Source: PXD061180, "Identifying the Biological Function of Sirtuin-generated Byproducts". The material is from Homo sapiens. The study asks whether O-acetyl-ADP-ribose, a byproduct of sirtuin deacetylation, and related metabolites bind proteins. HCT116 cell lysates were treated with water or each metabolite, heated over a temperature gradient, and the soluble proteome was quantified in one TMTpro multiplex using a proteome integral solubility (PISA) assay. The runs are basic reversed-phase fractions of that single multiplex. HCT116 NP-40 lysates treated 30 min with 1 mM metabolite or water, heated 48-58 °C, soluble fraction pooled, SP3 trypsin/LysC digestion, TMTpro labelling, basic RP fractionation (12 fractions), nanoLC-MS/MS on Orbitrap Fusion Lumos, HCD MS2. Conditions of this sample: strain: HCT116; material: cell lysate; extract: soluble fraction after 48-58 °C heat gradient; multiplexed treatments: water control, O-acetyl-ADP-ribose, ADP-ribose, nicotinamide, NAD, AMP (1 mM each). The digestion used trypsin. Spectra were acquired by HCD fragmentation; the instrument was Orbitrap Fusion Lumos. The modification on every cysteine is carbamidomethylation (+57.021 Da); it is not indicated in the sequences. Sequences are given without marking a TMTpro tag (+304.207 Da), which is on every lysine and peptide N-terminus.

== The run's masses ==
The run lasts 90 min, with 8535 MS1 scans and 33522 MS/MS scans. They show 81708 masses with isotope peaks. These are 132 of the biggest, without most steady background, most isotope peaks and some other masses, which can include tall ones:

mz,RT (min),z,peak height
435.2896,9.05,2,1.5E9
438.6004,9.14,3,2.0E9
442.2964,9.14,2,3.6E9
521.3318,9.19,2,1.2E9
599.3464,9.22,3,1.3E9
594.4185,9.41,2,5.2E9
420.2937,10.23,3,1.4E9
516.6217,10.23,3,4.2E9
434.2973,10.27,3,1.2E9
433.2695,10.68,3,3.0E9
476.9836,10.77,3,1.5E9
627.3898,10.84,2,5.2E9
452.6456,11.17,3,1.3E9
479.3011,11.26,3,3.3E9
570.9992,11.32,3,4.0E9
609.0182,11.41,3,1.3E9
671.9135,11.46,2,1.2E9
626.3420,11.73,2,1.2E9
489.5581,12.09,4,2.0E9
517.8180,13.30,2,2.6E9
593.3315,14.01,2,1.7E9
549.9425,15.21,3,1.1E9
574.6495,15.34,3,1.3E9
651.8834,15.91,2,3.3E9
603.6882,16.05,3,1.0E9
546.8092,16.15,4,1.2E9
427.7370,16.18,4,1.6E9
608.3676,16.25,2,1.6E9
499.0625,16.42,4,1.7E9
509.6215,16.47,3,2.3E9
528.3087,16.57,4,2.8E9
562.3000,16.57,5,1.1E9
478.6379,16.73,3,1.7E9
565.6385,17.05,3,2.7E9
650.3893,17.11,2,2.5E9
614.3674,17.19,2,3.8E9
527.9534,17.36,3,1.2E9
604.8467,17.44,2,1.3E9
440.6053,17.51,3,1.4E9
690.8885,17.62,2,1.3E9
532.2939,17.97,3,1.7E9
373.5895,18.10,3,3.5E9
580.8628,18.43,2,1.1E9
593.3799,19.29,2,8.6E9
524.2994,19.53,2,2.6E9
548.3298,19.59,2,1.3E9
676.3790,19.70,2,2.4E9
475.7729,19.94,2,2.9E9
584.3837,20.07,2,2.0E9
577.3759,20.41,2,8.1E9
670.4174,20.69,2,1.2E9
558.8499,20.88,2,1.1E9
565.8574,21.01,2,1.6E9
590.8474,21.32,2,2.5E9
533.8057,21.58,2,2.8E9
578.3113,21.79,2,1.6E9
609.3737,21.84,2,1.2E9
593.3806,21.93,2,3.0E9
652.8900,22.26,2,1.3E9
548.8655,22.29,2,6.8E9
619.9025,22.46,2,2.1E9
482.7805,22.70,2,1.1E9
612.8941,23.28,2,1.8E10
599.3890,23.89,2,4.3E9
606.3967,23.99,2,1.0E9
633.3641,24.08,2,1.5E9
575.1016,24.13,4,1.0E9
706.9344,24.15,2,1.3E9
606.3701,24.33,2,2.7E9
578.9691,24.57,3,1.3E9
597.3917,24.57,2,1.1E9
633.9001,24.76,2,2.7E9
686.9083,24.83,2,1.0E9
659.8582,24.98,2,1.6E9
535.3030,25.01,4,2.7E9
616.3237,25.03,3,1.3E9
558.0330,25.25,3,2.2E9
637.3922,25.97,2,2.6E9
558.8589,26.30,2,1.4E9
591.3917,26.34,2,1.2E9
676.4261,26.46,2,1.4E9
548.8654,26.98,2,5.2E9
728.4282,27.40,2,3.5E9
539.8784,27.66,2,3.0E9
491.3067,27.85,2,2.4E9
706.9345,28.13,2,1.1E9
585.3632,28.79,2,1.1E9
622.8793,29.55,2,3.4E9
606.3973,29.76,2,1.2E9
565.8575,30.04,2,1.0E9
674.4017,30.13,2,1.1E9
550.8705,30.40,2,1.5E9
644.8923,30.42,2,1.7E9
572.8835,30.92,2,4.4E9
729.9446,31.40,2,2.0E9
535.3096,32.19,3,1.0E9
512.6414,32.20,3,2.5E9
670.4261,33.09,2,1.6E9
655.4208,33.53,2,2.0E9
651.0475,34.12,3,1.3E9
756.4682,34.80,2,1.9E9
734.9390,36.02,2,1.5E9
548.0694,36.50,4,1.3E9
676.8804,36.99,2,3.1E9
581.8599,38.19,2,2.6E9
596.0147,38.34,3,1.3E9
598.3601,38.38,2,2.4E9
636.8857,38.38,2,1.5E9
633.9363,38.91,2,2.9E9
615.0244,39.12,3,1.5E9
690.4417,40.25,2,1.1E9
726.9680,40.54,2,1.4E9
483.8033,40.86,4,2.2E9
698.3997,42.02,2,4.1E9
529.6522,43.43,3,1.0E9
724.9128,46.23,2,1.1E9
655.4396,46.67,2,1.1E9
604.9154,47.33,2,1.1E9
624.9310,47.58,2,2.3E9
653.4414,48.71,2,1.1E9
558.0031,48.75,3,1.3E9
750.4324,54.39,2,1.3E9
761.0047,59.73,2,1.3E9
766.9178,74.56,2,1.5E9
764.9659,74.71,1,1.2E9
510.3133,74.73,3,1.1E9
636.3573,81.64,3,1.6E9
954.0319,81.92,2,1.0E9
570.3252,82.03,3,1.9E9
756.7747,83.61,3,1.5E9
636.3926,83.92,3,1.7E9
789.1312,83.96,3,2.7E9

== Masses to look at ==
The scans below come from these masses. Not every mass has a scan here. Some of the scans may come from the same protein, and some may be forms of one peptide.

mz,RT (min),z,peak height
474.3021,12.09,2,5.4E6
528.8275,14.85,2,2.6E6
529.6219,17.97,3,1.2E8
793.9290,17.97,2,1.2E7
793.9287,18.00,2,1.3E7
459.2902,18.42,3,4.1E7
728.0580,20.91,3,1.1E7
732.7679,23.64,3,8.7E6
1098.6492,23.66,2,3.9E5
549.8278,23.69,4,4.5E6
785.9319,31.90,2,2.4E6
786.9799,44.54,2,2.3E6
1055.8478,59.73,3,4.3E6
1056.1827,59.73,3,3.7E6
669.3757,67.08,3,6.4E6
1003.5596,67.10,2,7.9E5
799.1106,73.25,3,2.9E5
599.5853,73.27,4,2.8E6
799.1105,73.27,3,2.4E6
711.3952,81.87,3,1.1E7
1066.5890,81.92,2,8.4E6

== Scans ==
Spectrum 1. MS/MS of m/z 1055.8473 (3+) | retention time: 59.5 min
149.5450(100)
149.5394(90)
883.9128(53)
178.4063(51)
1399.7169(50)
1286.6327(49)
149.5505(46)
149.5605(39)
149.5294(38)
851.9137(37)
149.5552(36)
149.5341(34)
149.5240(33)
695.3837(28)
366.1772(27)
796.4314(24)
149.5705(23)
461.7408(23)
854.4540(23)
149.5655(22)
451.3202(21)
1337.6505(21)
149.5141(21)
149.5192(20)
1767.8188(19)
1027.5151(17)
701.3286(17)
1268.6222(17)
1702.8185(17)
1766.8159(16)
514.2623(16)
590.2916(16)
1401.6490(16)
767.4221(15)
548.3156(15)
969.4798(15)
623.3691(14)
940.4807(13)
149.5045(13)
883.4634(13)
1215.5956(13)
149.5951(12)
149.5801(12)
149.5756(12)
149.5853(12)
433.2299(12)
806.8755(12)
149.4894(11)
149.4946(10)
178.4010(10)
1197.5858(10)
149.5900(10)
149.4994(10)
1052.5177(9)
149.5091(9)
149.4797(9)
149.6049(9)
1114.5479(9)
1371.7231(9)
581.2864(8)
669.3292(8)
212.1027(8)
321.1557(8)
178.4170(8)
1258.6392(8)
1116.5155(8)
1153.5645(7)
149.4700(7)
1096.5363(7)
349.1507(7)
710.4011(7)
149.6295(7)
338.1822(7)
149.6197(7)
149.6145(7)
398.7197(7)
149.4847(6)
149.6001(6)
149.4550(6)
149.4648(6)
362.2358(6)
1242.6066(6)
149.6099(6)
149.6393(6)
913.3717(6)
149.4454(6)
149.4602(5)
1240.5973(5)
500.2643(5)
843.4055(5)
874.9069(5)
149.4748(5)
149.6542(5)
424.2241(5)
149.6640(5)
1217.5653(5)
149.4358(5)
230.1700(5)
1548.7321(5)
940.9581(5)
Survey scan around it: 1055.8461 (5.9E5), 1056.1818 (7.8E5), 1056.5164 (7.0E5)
Labelled peaks: 451.3202 [y1 +K]; 623.3691 [y3 +GD]; 710.4011 [y4 +S]; 767.4221 [y5 +G]; 854.4540 [y6 +S]; 969.4798 [y7 +D]; 1116.5155 [y8 +M(ox)]; 1217.5653 [y9 +T]; 1401.6490 [y11 +PS]; 701.3286 [y11++]; 806.8755 [y13++ +PN]; 1766.8159 [y15 +PG]; 883.9128 [y15++]; 362.2358 [b1 +G]; 548.3156 [b2 +W]; 695.3837 [b3 +F]; 796.4314 [b4 +T]; 883.4634 [b5 +S]; 940.4807 [b6 +G]; 1027.5151 [b7 +S]; 1114.5479 [b8 +S]; 1215.5956 [b9 +T]; 1286.6327 [b10 +A]; 1399.7169 [b11 +L]; 1052.5177 [y8-CH4SO]; 1153.5645 [y9-CH4SO]; 1240.5973 [y10-CH4SO]; 1337.6505 [y11-CH4SO]; 669.3292 [y11-CH4SO++]; 1702.8185 [y15-CH4SO]; 851.9137 [y15-CH4SO++]; 874.9069 [y15-H2O++]; 1096.5363 [b8-H2O]; 1197.5858 [b9-H2O]; 1268.6222 [b10-H2O]; 1258.6392 [a10]; 1371.7231 [a11]; 366.1772 [int PGPN]; 1767.8188 [y15 13C]
Likeliest peptide: GWFTSGSSTALPGPNPSTM(ox)DSGSGDK (99%)
From: Putative monooxygenase p33MONOX (KIAA1191, Q96A73)

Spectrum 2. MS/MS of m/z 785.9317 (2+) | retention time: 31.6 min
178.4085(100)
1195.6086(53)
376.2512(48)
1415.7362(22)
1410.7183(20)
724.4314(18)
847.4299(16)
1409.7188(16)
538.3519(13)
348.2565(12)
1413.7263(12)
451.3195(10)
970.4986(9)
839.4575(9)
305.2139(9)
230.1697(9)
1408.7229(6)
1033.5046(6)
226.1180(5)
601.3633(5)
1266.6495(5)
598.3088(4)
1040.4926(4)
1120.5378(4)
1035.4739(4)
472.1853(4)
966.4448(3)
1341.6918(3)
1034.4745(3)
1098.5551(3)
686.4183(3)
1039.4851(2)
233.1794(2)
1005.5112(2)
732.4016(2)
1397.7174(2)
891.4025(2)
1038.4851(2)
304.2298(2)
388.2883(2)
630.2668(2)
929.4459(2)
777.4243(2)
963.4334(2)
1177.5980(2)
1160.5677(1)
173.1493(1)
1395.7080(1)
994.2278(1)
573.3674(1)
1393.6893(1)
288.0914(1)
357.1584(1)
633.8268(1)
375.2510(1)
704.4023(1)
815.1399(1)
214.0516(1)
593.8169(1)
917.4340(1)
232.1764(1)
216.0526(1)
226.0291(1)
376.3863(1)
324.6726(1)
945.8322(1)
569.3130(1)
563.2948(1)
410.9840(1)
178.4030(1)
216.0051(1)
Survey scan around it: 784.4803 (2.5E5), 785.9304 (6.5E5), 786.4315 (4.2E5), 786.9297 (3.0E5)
Labelled peaks: 451.3195 [y1 +K]; 538.3519 [y2 +S]; 724.4314 [y3 +W]; 839.4575 [y4 +D]; 970.4986 [y5 +M]; 1098.5551 [y6 +Q]; 1195.6086 [y7 +P]; 598.3088 [y7++]; 376.2512 [b1 +A]; 601.3633 [b3 +PQ]; 732.4016 [b4 +M]; 847.4299 [b5 +D]; 1033.5046 [b6 +W]; 1120.5378 [b7 +S]; 1177.5980 [y7-H2O]; 348.2565 [a1]; 573.3674 [a3]; 1005.5112 [a6]; 777.4243 [precursor-NH3++]; 226.1180 [int PQ]; 357.1584 [int PQM]; 472.1853 [int PQMD]; 305.2139 [whole tag]
Likeliest peptide: APQMDWSK (99%)
From: Na(+)/H(+) exchange regulatory cofactor NHE-RF1 (NHERF1, O14745)

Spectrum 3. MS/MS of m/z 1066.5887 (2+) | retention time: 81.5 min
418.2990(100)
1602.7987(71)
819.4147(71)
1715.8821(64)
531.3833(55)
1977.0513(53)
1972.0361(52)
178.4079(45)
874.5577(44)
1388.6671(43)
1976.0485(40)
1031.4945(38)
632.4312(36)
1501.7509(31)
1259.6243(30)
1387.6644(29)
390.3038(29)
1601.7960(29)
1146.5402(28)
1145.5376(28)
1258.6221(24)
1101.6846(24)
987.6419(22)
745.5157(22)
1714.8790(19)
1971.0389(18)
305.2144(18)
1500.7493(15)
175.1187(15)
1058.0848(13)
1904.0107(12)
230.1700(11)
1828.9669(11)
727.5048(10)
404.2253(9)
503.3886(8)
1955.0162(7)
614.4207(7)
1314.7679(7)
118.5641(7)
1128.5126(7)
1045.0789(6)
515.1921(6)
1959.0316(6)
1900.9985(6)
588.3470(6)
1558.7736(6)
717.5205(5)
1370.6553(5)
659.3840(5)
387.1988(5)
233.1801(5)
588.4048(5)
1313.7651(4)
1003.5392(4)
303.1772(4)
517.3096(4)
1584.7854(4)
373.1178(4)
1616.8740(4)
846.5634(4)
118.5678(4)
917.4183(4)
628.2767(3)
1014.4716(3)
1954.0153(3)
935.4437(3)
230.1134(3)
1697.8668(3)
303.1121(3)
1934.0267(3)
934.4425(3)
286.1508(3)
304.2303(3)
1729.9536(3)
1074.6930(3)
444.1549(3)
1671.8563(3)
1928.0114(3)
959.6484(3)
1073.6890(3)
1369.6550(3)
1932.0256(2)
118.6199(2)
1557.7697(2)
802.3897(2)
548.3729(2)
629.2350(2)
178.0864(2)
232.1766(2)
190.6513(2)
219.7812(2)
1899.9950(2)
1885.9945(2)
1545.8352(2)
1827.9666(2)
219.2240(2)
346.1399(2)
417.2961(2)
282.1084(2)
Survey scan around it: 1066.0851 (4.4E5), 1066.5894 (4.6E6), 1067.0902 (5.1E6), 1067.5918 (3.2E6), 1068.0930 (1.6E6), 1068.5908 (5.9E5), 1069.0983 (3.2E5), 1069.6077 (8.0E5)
Labelled peaks: 175.1187 [y1 +R]; 303.1772 [y2 +Q]; 404.2253 [y3 +T]; 517.3096 [y4 +I]; 588.3470 [y5 +A]; 659.3840 [y6 +A]; 819.4147 [y7 +C]; 934.4425 [y8 +D]; 1031.4945 [y9 +P]; 1145.5376 [y10 +N]; 1258.6221 [y11 +I]; 1387.6644 [y12 +E]; 1500.7493 [y13 +I]; 1601.7960 [y14 +T]; 1714.8790 [y15 +I]; 418.2990 [b1 +L]; 531.3833 [b2 +I]; 632.4312 [b3 +T]; 745.5157 [b4 +I]; 874.5577 [b5 +E]; 987.6419 [b6 +I]; 1101.6846 [b7 +N]; 1313.7651 [b9 +PD]; 286.1508 [y2-NH3]; 387.1988 [y3-NH3]; 802.3897 [y7-NH3]; 917.4183 [y8-NH3]; 1014.4716 [y9-NH3]; 1128.5126 [y10-NH3]; 1369.6550 [y12-H2O]; 1697.8668 [y15-NH3]; 614.4207 [b3-H2O]; 727.5048 [b4-H2O]; 390.3038 [a1]; 503.3886 [a2]; 717.5205 [a4]; 846.5634 [a5]; 959.6484 [a6]; 1073.6890 [a7]; 1058.0848 [precursor-NH3++]; 230.1134 [int TQ]; 303.1121 [int CAA]; 373.1178 [int PDC]; 444.1549 [int PDCA]; 515.1921 [int PDCAA]; 628.2767 [int PDCAAI]; 305.2144 [whole tag]; 935.4437 [y8 13C]; 1074.6930 [a7 13C]; 1146.5402 [y10 13C]; 1259.6243 [y11 13C]; 1388.6671 [y12 13C]
Likeliest peptide: LITIEINPDCAAITQR (99%)
From: Catechol O-methyltransferase (COMT, P21964)

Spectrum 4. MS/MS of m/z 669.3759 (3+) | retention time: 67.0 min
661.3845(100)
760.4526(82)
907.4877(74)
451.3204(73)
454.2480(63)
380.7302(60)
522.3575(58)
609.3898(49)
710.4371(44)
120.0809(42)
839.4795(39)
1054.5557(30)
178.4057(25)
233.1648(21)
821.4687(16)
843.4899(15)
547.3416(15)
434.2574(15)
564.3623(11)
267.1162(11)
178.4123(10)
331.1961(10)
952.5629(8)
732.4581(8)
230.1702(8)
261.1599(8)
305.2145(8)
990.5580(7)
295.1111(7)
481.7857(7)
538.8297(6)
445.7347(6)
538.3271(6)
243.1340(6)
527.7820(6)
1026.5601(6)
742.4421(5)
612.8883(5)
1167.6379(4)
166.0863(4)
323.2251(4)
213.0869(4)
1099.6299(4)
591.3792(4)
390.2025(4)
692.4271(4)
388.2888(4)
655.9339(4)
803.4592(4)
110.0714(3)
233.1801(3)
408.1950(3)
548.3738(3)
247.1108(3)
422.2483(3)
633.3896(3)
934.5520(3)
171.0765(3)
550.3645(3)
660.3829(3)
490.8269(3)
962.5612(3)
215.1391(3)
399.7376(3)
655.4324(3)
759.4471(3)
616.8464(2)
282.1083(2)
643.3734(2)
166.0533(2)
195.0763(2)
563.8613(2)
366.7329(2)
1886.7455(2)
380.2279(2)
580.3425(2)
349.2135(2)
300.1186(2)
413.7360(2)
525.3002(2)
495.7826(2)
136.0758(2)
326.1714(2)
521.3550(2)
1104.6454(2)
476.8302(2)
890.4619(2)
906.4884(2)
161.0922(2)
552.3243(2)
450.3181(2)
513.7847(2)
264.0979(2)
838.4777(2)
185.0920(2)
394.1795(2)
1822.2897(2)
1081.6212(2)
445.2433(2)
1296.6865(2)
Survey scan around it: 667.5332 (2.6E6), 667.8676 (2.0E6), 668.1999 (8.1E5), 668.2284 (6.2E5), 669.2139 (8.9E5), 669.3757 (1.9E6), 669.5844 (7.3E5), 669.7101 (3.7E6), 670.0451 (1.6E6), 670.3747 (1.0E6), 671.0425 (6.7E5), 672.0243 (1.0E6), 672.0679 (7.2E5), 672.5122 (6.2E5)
Labelled peaks: 451.3204 [y1 +K]; 522.3575 [y2 +A]; 609.3898 [y3 +S]; 710.4371 [y4 +T]; 839.4795 [y5 +E]; 952.5629 [y6 +I]; 1099.6299 [y7 +F]; 434.2574 [b1 +E]; 547.3416 [b2 +L]; 661.3845 [b3 +N]; 760.4526 [b4 +V]; 907.4877 [b5 +M(ox)]; 1054.5557 [b6 +F]; 1167.6379 [b7 +I]; 1296.6865 [b8 +E]; 591.3792 [y3-H2O]; 692.4271 [y4-H2O]; 821.4687 [y5-H2O]; 934.5520 [y6-H2O]; 1081.6212 [y7-H2O]; 643.3734 [b3-H2O]; 742.4421 [b4-H2O]; 843.4899 [b5-CH4SO]; 890.4619 [b5-NH3]; 990.5580 [b6-CH4SO]; 633.3896 [a3]; 732.4581 [a4]; 1026.5601 [a6]; 215.1391 [int IE-CO]; 233.1648 [int FI-CO]; 243.1340 [int IE]; 247.1108 [int VM(ox)]; 261.1599 [int FI]; 267.1162 [int M(ox)F-CO]; 295.1111 [int M(ox)F]; 390.2025 [int FIE]; 394.1795 [int VM(ox)F]; 408.1950 [int M(ox)FI]; 120.0809 [imm. F]; 305.2145 [whole tag]
Likeliest peptide: ELNVM(ox)FIETSAK (99%)
From: Isoform 4 of Ras-related protein Rab-6A (RAB6A, P20340-4) (or a close relative)

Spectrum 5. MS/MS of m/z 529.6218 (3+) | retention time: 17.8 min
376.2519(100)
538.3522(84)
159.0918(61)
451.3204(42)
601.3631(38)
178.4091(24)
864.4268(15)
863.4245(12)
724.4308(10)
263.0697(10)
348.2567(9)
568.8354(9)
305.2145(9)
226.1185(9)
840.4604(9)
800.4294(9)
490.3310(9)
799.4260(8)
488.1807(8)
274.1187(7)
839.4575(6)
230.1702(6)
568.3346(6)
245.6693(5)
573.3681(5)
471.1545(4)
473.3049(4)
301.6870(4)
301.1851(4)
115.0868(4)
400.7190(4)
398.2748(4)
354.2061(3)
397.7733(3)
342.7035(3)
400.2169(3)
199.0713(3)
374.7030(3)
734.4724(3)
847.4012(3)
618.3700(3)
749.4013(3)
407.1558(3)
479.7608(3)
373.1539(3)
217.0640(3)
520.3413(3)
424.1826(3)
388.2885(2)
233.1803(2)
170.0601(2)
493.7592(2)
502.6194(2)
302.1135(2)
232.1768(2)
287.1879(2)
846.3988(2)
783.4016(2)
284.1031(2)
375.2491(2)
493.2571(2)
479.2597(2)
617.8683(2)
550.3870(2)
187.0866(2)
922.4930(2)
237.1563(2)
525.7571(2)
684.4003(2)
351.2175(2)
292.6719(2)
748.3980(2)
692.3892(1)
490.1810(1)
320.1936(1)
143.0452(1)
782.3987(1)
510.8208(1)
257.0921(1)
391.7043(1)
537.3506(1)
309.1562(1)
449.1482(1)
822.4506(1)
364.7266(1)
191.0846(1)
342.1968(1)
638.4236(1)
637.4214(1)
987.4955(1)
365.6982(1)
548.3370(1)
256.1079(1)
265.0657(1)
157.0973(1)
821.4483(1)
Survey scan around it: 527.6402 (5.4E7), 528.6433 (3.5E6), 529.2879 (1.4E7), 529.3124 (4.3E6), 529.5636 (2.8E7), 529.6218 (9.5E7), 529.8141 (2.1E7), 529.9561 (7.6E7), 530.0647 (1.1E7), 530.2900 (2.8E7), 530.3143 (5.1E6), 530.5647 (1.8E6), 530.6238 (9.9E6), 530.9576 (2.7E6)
Relative to scan 2, the neutral mass is about 15.99 Da heavier. Recurring here: scan 2's b1, b3, y1, y2, y3 and y4. Shifted by that mass: that scan's b4 to 748.3980, b5 to 863.4245.
Labelled peaks: 451.3204 [y1 +K]; 538.3522 [y2 +S]; 724.4308 [y3 +W]; 839.4575 [y4 +D]; 376.2519 [b1 +A]; 473.3049 [b2 +P]; 601.3631 [b3 +Q]; 748.3980 [b4 +M(ox)]; 863.4245 [b5 +D]; 520.3413 [y2-H2O]; 354.2061 [y3-NH3++]; 821.4483 [y4-H2O]; 922.4930 [y5-CH4SO]; 684.4003 [b4-CH4SO]; 799.4260 [b5-CH4SO]; 846.3988 [b5-NH3]; 348.2567 [a1]; 573.3681 [a3]; 226.1185 [int PQ]; 256.1079 [int WS-H2O]; 263.0697 [int M(ox)D]; 274.1187 [int WS]; 302.1135 [int DW]; 373.1539 [int PQM(ox)]; 449.1482 [int M(ox)DW]; 488.1807 [int PQM(ox)D]; 159.0918 [imm. W]; 305.2145 [whole tag]
Likeliest peptide: APQM(ox)DWSK (99%)
From: Na(+)/H(+) exchange regulatory cofactor NHE-RF1 (NHERF1, O14745)

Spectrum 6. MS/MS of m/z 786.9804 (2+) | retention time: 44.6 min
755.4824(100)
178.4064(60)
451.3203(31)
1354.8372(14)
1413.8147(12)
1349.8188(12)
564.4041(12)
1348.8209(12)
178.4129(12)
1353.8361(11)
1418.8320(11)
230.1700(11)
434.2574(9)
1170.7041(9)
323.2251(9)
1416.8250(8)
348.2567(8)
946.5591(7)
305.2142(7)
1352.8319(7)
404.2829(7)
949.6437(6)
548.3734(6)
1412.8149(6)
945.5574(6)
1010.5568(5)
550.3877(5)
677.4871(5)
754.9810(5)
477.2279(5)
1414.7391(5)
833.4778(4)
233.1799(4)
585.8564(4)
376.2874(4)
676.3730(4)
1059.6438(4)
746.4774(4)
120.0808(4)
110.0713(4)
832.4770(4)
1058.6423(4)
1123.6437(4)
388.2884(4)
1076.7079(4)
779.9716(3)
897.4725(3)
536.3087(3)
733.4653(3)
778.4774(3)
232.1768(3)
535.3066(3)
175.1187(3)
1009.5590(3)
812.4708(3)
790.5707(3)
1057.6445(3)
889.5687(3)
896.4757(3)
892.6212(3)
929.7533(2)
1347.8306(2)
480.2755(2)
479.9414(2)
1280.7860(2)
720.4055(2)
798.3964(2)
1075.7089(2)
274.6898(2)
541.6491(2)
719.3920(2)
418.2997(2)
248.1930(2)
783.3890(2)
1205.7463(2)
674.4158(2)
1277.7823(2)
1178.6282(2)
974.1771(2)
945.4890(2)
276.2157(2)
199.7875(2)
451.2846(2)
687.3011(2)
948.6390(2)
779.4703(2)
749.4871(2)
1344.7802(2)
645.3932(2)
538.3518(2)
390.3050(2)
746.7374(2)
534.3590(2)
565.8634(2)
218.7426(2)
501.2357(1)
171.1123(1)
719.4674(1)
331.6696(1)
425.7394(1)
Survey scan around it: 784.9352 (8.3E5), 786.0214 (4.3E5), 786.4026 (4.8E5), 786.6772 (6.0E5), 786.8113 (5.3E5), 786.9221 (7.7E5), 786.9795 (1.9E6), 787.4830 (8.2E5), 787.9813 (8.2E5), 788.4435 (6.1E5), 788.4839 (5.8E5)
Labelled peaks: 451.3203 [y1 +K]; 564.4041 [y2 +L]; 677.4871 [y3 +I]; 790.5707 [y4 +L]; 434.2574 [b1 +E]; 535.3066 [b2 +T]; 783.3890 [b4 +M(ox)T]; 896.4757 [b5 +L]; 1009.5590 [b6 +I]; 1075.7089 [y7-CH4SO]; 719.3920 [b4-CH4SO]; 832.4770 [b5-CH4SO]; 945.5574 [b6-CH4SO]; 1058.6423 [b7-CH4SO]; 754.9810 [precursor-CH4SO++]; 778.4774 [precursor-NH3++]; 305.2142 [whole tag]; 1059.6438 [b7-CH4SO 13C]
Likeliest peptide: ETM(ox)TLILK (90%)
From: Ribosomal protein S6 kinase alpha-1 (RPS6KA1, Q15418)

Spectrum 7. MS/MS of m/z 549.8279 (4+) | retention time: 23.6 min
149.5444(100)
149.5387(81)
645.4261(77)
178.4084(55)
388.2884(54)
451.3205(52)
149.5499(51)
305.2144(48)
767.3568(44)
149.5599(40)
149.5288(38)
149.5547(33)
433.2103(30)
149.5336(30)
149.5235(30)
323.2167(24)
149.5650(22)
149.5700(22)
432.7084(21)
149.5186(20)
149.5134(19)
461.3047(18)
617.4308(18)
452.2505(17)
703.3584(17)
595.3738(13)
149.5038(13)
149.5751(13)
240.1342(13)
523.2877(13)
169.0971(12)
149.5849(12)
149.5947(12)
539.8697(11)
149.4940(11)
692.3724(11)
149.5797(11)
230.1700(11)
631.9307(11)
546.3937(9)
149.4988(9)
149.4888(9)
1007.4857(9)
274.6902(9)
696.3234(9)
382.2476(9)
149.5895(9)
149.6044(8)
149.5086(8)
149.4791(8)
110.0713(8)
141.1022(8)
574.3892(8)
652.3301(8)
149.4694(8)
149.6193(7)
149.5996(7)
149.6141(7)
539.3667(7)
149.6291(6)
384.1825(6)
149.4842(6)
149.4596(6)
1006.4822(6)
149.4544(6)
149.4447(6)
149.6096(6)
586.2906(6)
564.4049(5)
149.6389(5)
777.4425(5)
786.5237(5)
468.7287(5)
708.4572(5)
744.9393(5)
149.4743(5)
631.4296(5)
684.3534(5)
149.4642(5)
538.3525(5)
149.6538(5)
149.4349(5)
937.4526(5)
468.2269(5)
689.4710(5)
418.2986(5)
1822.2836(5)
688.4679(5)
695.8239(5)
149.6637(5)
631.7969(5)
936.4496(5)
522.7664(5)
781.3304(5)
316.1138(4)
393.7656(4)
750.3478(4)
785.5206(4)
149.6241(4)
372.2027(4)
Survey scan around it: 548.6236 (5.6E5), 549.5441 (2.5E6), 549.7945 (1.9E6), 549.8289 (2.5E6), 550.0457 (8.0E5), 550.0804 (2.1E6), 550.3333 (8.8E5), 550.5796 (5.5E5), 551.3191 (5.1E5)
Labelled peaks: 451.3205 [y1 +K]; 274.6902 [y2++ +P]; 645.4261 [y3 +P]; 323.2167 [y3++]; 539.3667 [y4++ +K]; 631.4296 [y6++ +AL]; 452.2505 [b1 +M(ox)]; 523.2877 [b2 +A]; 652.3301 [b3 +E]; 767.3568 [b4 +D]; 1006.4822 [b7 +PAA]; 703.3584 [b4-CH4SO]; 305.2144 [whole tag]
Likeliest peptide: M(ox)AEDPAALKPPK (99%)
From: Putative monooxygenase p33MONOX (KIAA1191, Q96A73)

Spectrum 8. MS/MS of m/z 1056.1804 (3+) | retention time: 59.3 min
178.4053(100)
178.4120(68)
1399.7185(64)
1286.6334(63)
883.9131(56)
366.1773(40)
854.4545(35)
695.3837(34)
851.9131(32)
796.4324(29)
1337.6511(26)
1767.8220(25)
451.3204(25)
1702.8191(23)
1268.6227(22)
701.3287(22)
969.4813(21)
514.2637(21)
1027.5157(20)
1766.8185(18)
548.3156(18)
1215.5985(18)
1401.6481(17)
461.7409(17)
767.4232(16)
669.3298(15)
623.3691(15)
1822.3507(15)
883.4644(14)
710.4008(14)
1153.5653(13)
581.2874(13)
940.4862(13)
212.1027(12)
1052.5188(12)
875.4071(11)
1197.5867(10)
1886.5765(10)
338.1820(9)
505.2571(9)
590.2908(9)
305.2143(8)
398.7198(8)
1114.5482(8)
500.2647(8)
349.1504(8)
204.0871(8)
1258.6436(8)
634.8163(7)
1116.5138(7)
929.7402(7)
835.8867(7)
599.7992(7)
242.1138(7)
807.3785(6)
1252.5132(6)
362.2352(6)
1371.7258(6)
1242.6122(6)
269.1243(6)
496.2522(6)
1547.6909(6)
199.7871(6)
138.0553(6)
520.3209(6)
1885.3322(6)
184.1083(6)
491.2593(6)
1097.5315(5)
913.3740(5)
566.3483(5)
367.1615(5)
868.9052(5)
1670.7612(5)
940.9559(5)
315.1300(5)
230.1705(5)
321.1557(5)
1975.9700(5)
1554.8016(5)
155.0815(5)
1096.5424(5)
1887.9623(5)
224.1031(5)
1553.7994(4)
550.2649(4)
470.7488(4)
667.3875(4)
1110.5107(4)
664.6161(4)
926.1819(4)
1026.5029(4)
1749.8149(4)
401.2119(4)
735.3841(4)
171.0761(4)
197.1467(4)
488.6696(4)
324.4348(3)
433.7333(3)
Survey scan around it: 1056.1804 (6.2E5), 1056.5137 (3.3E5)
Labelled peaks: 451.3204 [y1 +K]; 566.3483 [y2 +D]; 623.3691 [y3 +G]; 710.4008 [y4 +S]; 767.4232 [y5 +G]; 854.4545 [y6 +S]; 969.4813 [y7 +D]; 1116.5138 [y8 +M(ox)]; 1401.6481 [y11 +PST]; 701.3287 [y11++]; 1766.8185 [y15]; 883.9131 [y15++]; 1026.5029 [y18++ +TAL]; 362.2352 [b1 +G]; 548.3156 [b2 +W]; 695.3837 [b3 +F]; 796.4324 [b4 +T]; 883.4644 [b5 +S]; 940.4862 [b6 +G]; 1027.5157 [b7 +S]; 1114.5482 [b8 +S]; 1215.5985 [b9 +T]; 1286.6334 [b10 +A]; 1399.7185 [b11 +L]; 1553.7994 [b13 +PG]; 1052.5188 [y8-CH4SO]; 1153.5653 [y9-CH4SO]; 1337.6511 [y11-CH4SO]; 669.3298 [y11-CH4SO++]; 1702.8191 [y15-CH4SO]; 851.9131 [y15-CH4SO++]; 875.4071 [y15-NH3++]; 1096.5424 [b8-H2O]; 1197.5867 [b9-H2O]; 1268.6227 [b10-H2O]; 520.3209 [a2]; 667.3875 [a3]; 1258.6436 [a10]; 1371.7258 [a11]; 155.0815 [int PG]; 184.1083 [int PN-CO]; 212.1027 [int PN]; 269.1243 [int GPN]; 366.1773 [int PGPN]; 550.2649 [int PGPNPS]; 305.2143 [whole tag]; 1554.8016 [b13 13C]; 1767.8220 [y15 13C]
Likeliest peptide: GWFTSGSSTALPGPNPSTM(ox)DSGSGDK isolated at M+1 (90%)
From: Putative monooxygenase p33MONOX (KIAA1191, Q96A73)

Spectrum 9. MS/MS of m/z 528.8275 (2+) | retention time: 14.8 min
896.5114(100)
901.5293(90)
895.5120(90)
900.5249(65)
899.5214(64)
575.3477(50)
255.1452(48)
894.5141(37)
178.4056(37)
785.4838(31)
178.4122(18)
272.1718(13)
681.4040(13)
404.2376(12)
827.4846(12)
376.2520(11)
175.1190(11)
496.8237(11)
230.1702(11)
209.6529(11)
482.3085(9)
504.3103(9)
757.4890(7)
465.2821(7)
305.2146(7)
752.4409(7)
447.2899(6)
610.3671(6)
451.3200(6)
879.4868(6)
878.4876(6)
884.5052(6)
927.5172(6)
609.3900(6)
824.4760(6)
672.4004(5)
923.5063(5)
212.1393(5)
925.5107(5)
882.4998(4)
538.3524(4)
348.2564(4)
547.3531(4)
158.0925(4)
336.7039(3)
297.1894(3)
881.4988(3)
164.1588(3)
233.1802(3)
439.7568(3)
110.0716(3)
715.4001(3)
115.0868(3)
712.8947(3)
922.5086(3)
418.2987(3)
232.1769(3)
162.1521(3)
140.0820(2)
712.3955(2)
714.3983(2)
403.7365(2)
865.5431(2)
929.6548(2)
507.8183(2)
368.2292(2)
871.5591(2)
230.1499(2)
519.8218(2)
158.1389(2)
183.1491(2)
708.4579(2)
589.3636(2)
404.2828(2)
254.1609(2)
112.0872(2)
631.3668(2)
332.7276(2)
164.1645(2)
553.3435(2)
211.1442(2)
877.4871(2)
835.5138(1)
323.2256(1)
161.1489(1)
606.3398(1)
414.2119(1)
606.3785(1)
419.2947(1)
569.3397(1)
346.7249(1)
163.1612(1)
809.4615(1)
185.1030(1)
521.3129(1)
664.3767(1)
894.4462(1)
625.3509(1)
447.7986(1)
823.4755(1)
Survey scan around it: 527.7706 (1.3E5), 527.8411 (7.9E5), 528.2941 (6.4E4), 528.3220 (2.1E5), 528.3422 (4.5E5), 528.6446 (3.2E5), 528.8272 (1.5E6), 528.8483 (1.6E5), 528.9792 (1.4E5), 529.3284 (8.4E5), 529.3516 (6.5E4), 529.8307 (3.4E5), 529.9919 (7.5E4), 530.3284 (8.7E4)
Labelled peaks: 175.1190 [y1 +R]; 272.1718 [y2 +P]; 482.3085 [y4 +PL]; 553.3435 [y5 +A]; 610.3671 [y6 +G]; 681.4040 [y7 +A]; 376.2520 [b1 +A]; 447.2899 [b2 +A]; 504.3103 [b3 +G]; 575.3477 [b4 +A]; 672.4004 [b5 +P]; 785.4838 [b6 +L]; 158.0925 [y1-NH3]; 254.1609 [y2-H2O]; 255.1452 [y2-NH3]; 368.2292 [y3-NH3]; 465.2821 [y4-NH3]; 664.3767 [y7-NH3]; 348.2564 [a1]; 419.2947 [a2]; 547.3531 [a4]; 757.4890 [a6]; 519.8218 [precursor-H2O++]; 112.0872 [imm. R-NH3]; 305.2146 [whole tag]
Likeliest peptide: AAGAPLPR (99%)
From: Na(+)/H(+) exchange regulatory cofactor NHE-RF1 (NHERF1, O14745) (or a close relative)

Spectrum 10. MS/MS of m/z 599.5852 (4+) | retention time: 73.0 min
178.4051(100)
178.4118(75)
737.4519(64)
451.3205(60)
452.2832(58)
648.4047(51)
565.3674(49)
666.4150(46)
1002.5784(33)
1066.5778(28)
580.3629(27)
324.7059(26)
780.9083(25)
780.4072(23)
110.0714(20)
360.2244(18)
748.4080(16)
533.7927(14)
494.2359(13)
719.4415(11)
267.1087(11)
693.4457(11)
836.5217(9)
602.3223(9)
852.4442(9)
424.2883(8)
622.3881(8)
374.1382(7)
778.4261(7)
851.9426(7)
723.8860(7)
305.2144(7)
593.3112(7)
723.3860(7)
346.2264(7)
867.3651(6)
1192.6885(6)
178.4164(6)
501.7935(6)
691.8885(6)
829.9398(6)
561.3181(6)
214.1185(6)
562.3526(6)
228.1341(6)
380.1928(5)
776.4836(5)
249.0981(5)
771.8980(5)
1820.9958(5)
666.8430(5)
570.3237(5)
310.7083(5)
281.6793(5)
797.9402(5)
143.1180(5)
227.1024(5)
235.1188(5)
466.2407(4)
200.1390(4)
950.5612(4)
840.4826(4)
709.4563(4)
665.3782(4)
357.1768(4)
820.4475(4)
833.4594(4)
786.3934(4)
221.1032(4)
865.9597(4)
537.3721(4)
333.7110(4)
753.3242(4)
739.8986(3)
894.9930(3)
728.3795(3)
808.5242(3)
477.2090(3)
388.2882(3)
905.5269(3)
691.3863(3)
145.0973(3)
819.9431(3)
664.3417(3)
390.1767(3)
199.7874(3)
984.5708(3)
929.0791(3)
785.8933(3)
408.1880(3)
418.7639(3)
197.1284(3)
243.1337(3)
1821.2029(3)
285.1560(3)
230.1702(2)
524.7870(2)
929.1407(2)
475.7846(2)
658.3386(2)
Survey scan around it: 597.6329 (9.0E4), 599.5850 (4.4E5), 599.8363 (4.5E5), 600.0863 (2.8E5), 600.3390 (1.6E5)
Labelled peaks: 451.3205 [y1 +K]; 580.3629 [y2 +E]; 693.4457 [y3 +L]; 840.4826 [y4 +M(ox)]; 1066.5778 [y6 +PE]; 533.7927 [y6++]; 602.3223 [y7++ +H]; 666.8430 [y8++ +E]; 723.3860 [y9++ +L]; 780.4072 [y10++ +N]; 829.9398 [y11++ +V]; 452.2832 [b1 +F]; 565.3674 [b2 +L]; 666.4150 [b3 +T]; 737.4519 [b4 +A]; 836.5217 [b5 +V]; 950.5612 [b6 +N]; 1192.6885 [b8 +LE]; 665.3782 [b9++ +H]; 778.4261 [b11++ +PE]; 851.9426 [b12++ +M(ox)]; 562.3526 [y2-H2O]; 281.6793 [y2-H2O++]; 776.4836 [y4-CH4SO]; 905.5269 [y5-CH4SO]; 1002.5784 [y6-CH4SO]; 501.7935 [y6-CH4SO++]; 524.7870 [y6-H2O++]; 570.3237 [y7-CH4SO++]; 593.3112 [y7-H2O++]; 691.3863 [y9-CH4SO++]; 748.4080 [y10-CH4SO++]; 771.8980 [y10-NH3++]; 797.9402 [y11-CH4SO++]; 648.4047 [b3-H2O]; 719.4415 [b4-H2O]; 424.2883 [a1]; 537.3721 [a2]; 709.4563 [a4]; 808.5242 [a5]; 200.1390 [int NL-CO]; 214.1185 [int VN]; 227.1024 [int PE]; 228.1341 [int NL]; 235.1188 [int HP]; 243.1337 [int LE]; 249.0981 [int EH-H2O]; 267.1087 [int EH]; 285.1560 [int AVN]; 357.1768 [int NLE]; 374.1382 [int PEM(ox)]; 380.1928 [int LEH]; 494.2359 [int NLEH]; 110.0714 [imm. H]; 305.2144 [whole tag]; 723.8860 [y9++ 13C]; 780.9083 [y10++ 13C]; 852.4442 [b12++ 13C]
Likeliest peptide: FLTAVNLEHPEM(ox)LEK (99%)
From: Glutathione S-transferase kappa 1 (GSTK1, Q9Y2Q3)

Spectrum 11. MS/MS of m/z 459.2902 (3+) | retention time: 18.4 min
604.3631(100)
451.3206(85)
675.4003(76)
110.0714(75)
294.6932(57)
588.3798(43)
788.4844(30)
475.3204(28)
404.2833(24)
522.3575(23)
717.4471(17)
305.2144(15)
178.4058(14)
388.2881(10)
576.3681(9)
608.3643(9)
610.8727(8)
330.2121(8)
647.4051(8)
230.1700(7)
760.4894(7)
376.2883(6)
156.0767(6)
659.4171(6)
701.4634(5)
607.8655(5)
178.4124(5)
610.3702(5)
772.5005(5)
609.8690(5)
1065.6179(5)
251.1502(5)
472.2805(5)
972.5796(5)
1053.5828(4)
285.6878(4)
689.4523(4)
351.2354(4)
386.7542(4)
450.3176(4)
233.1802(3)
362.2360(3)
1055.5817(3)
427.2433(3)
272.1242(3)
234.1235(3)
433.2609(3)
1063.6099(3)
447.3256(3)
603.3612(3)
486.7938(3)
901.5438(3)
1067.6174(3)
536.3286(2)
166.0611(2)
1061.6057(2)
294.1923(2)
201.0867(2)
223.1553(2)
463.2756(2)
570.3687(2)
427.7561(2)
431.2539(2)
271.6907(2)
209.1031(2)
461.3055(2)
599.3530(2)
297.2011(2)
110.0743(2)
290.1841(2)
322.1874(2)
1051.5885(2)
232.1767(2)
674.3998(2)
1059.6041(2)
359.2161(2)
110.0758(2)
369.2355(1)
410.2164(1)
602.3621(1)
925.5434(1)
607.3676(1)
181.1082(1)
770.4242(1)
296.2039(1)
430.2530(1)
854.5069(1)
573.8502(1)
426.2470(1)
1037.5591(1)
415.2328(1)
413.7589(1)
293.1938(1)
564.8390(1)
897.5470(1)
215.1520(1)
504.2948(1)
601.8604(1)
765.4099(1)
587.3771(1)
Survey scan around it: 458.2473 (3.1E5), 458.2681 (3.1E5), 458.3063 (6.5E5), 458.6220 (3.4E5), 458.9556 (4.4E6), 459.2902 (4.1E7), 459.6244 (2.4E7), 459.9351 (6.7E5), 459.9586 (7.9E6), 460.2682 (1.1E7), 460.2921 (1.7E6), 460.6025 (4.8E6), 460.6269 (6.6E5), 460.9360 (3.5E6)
Labelled peaks: 451.3206 [y1 +K]; 588.3798 [y2 +H]; 294.6932 [y2++]; 701.4634 [y3 +L]; 351.2354 [y3++]; 772.5005 [y4 +A]; 386.7542 [y4++]; 901.5438 [y5 +E]; 972.5796 [y6 +A]; 486.7938 [y6++]; 404.2833 [b1 +V]; 475.3204 [b2 +A]; 604.3631 [b3 +E]; 675.4003 [b4 +A]; 788.4844 [b5 +L]; 925.5434 [b6 +H]; 463.2756 [b6++]; 570.3687 [y2-H2O]; 376.2883 [a1]; 447.3256 [a2]; 576.3681 [a3]; 647.4051 [a4]; 760.4894 [a5]; 897.5470 [a6]; 201.0867 [int AE]; 223.1553 [int LH-CO]; 251.1502 [int LH]; 272.1242 [int AEA]; 322.1874 [int ALH]; 110.0714 [imm. H]; 305.2144 [whole tag]
Likeliest peptide: VAEALHK (99%)
From: Putative monooxygenase p33MONOX (KIAA1191, Q96A73)

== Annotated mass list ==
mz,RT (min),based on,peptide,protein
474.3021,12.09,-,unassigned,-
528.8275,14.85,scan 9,AAGAPLPR,NHERF1 (or a close relative)
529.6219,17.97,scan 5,APQM(ox)DWSK,NHERF1
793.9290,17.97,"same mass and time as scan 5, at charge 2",APQM(ox)DWSK,NHERF1
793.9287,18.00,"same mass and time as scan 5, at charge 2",APQM(ox)DWSK,NHERF1
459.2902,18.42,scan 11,VAEALHK,KIAA1191
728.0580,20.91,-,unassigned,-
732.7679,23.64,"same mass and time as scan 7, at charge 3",M(ox)AEDPAALKPPK,KIAA1191
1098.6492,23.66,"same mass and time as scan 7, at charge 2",M(ox)AEDPAALKPPK,KIAA1191
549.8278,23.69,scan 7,M(ox)AEDPAALKPPK,KIAA1191
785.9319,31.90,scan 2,APQMDWSK,NHERF1
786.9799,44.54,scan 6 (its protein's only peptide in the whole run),ETM(ox)TLILK,RPS6KA1 (rests on one peptide)
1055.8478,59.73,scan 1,GWFTSGSSTALPGPNPSTM(ox)DSGSGDK,KIAA1191
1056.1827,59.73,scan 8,GWFTSGSSTALPGPNPSTM(ox)DSGSGDK isolated at M+1,KIAA1191
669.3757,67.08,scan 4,ELNVM(ox)FIETSAK,RAB6A (or a close relative)
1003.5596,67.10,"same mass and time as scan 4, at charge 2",ELNVM(ox)FIETSAK,RAB6A (or a close relative)
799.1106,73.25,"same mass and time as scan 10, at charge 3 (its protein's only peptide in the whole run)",FLTAVNLEHPEM(ox)LEK,GSTK1 (rests on one peptide)
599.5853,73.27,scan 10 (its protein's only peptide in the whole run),FLTAVNLEHPEM(ox)LEK,GSTK1 (rests on one peptide)
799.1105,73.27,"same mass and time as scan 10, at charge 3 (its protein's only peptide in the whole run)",FLTAVNLEHPEM(ox)LEK,GSTK1 (rests on one peptide)
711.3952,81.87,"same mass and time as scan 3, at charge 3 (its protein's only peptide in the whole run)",LITIEINPDCAAITQR,COMT (rests on one peptide)
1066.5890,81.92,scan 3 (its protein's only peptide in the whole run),LITIEINPDCAAITQR,COMT (rests on one peptide)

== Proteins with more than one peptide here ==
- Scans 1, 7, 8 and 11: 3 peptides of Putative monooxygenase p33MONOX (KIAA1191, Q96A73). These scans cover residues 148-154, 190-215 and 263-274 of its 305 residues.
- Scans 2, 5 and 9: 2 peptides of Na(+)/H(+) exchange regulatory cofactor NHE-RF1 (NHERF1, O14745). These scans cover residues 6-13 and 343-350 of its 358 residues. 1 of the peptides could also come from a close relative.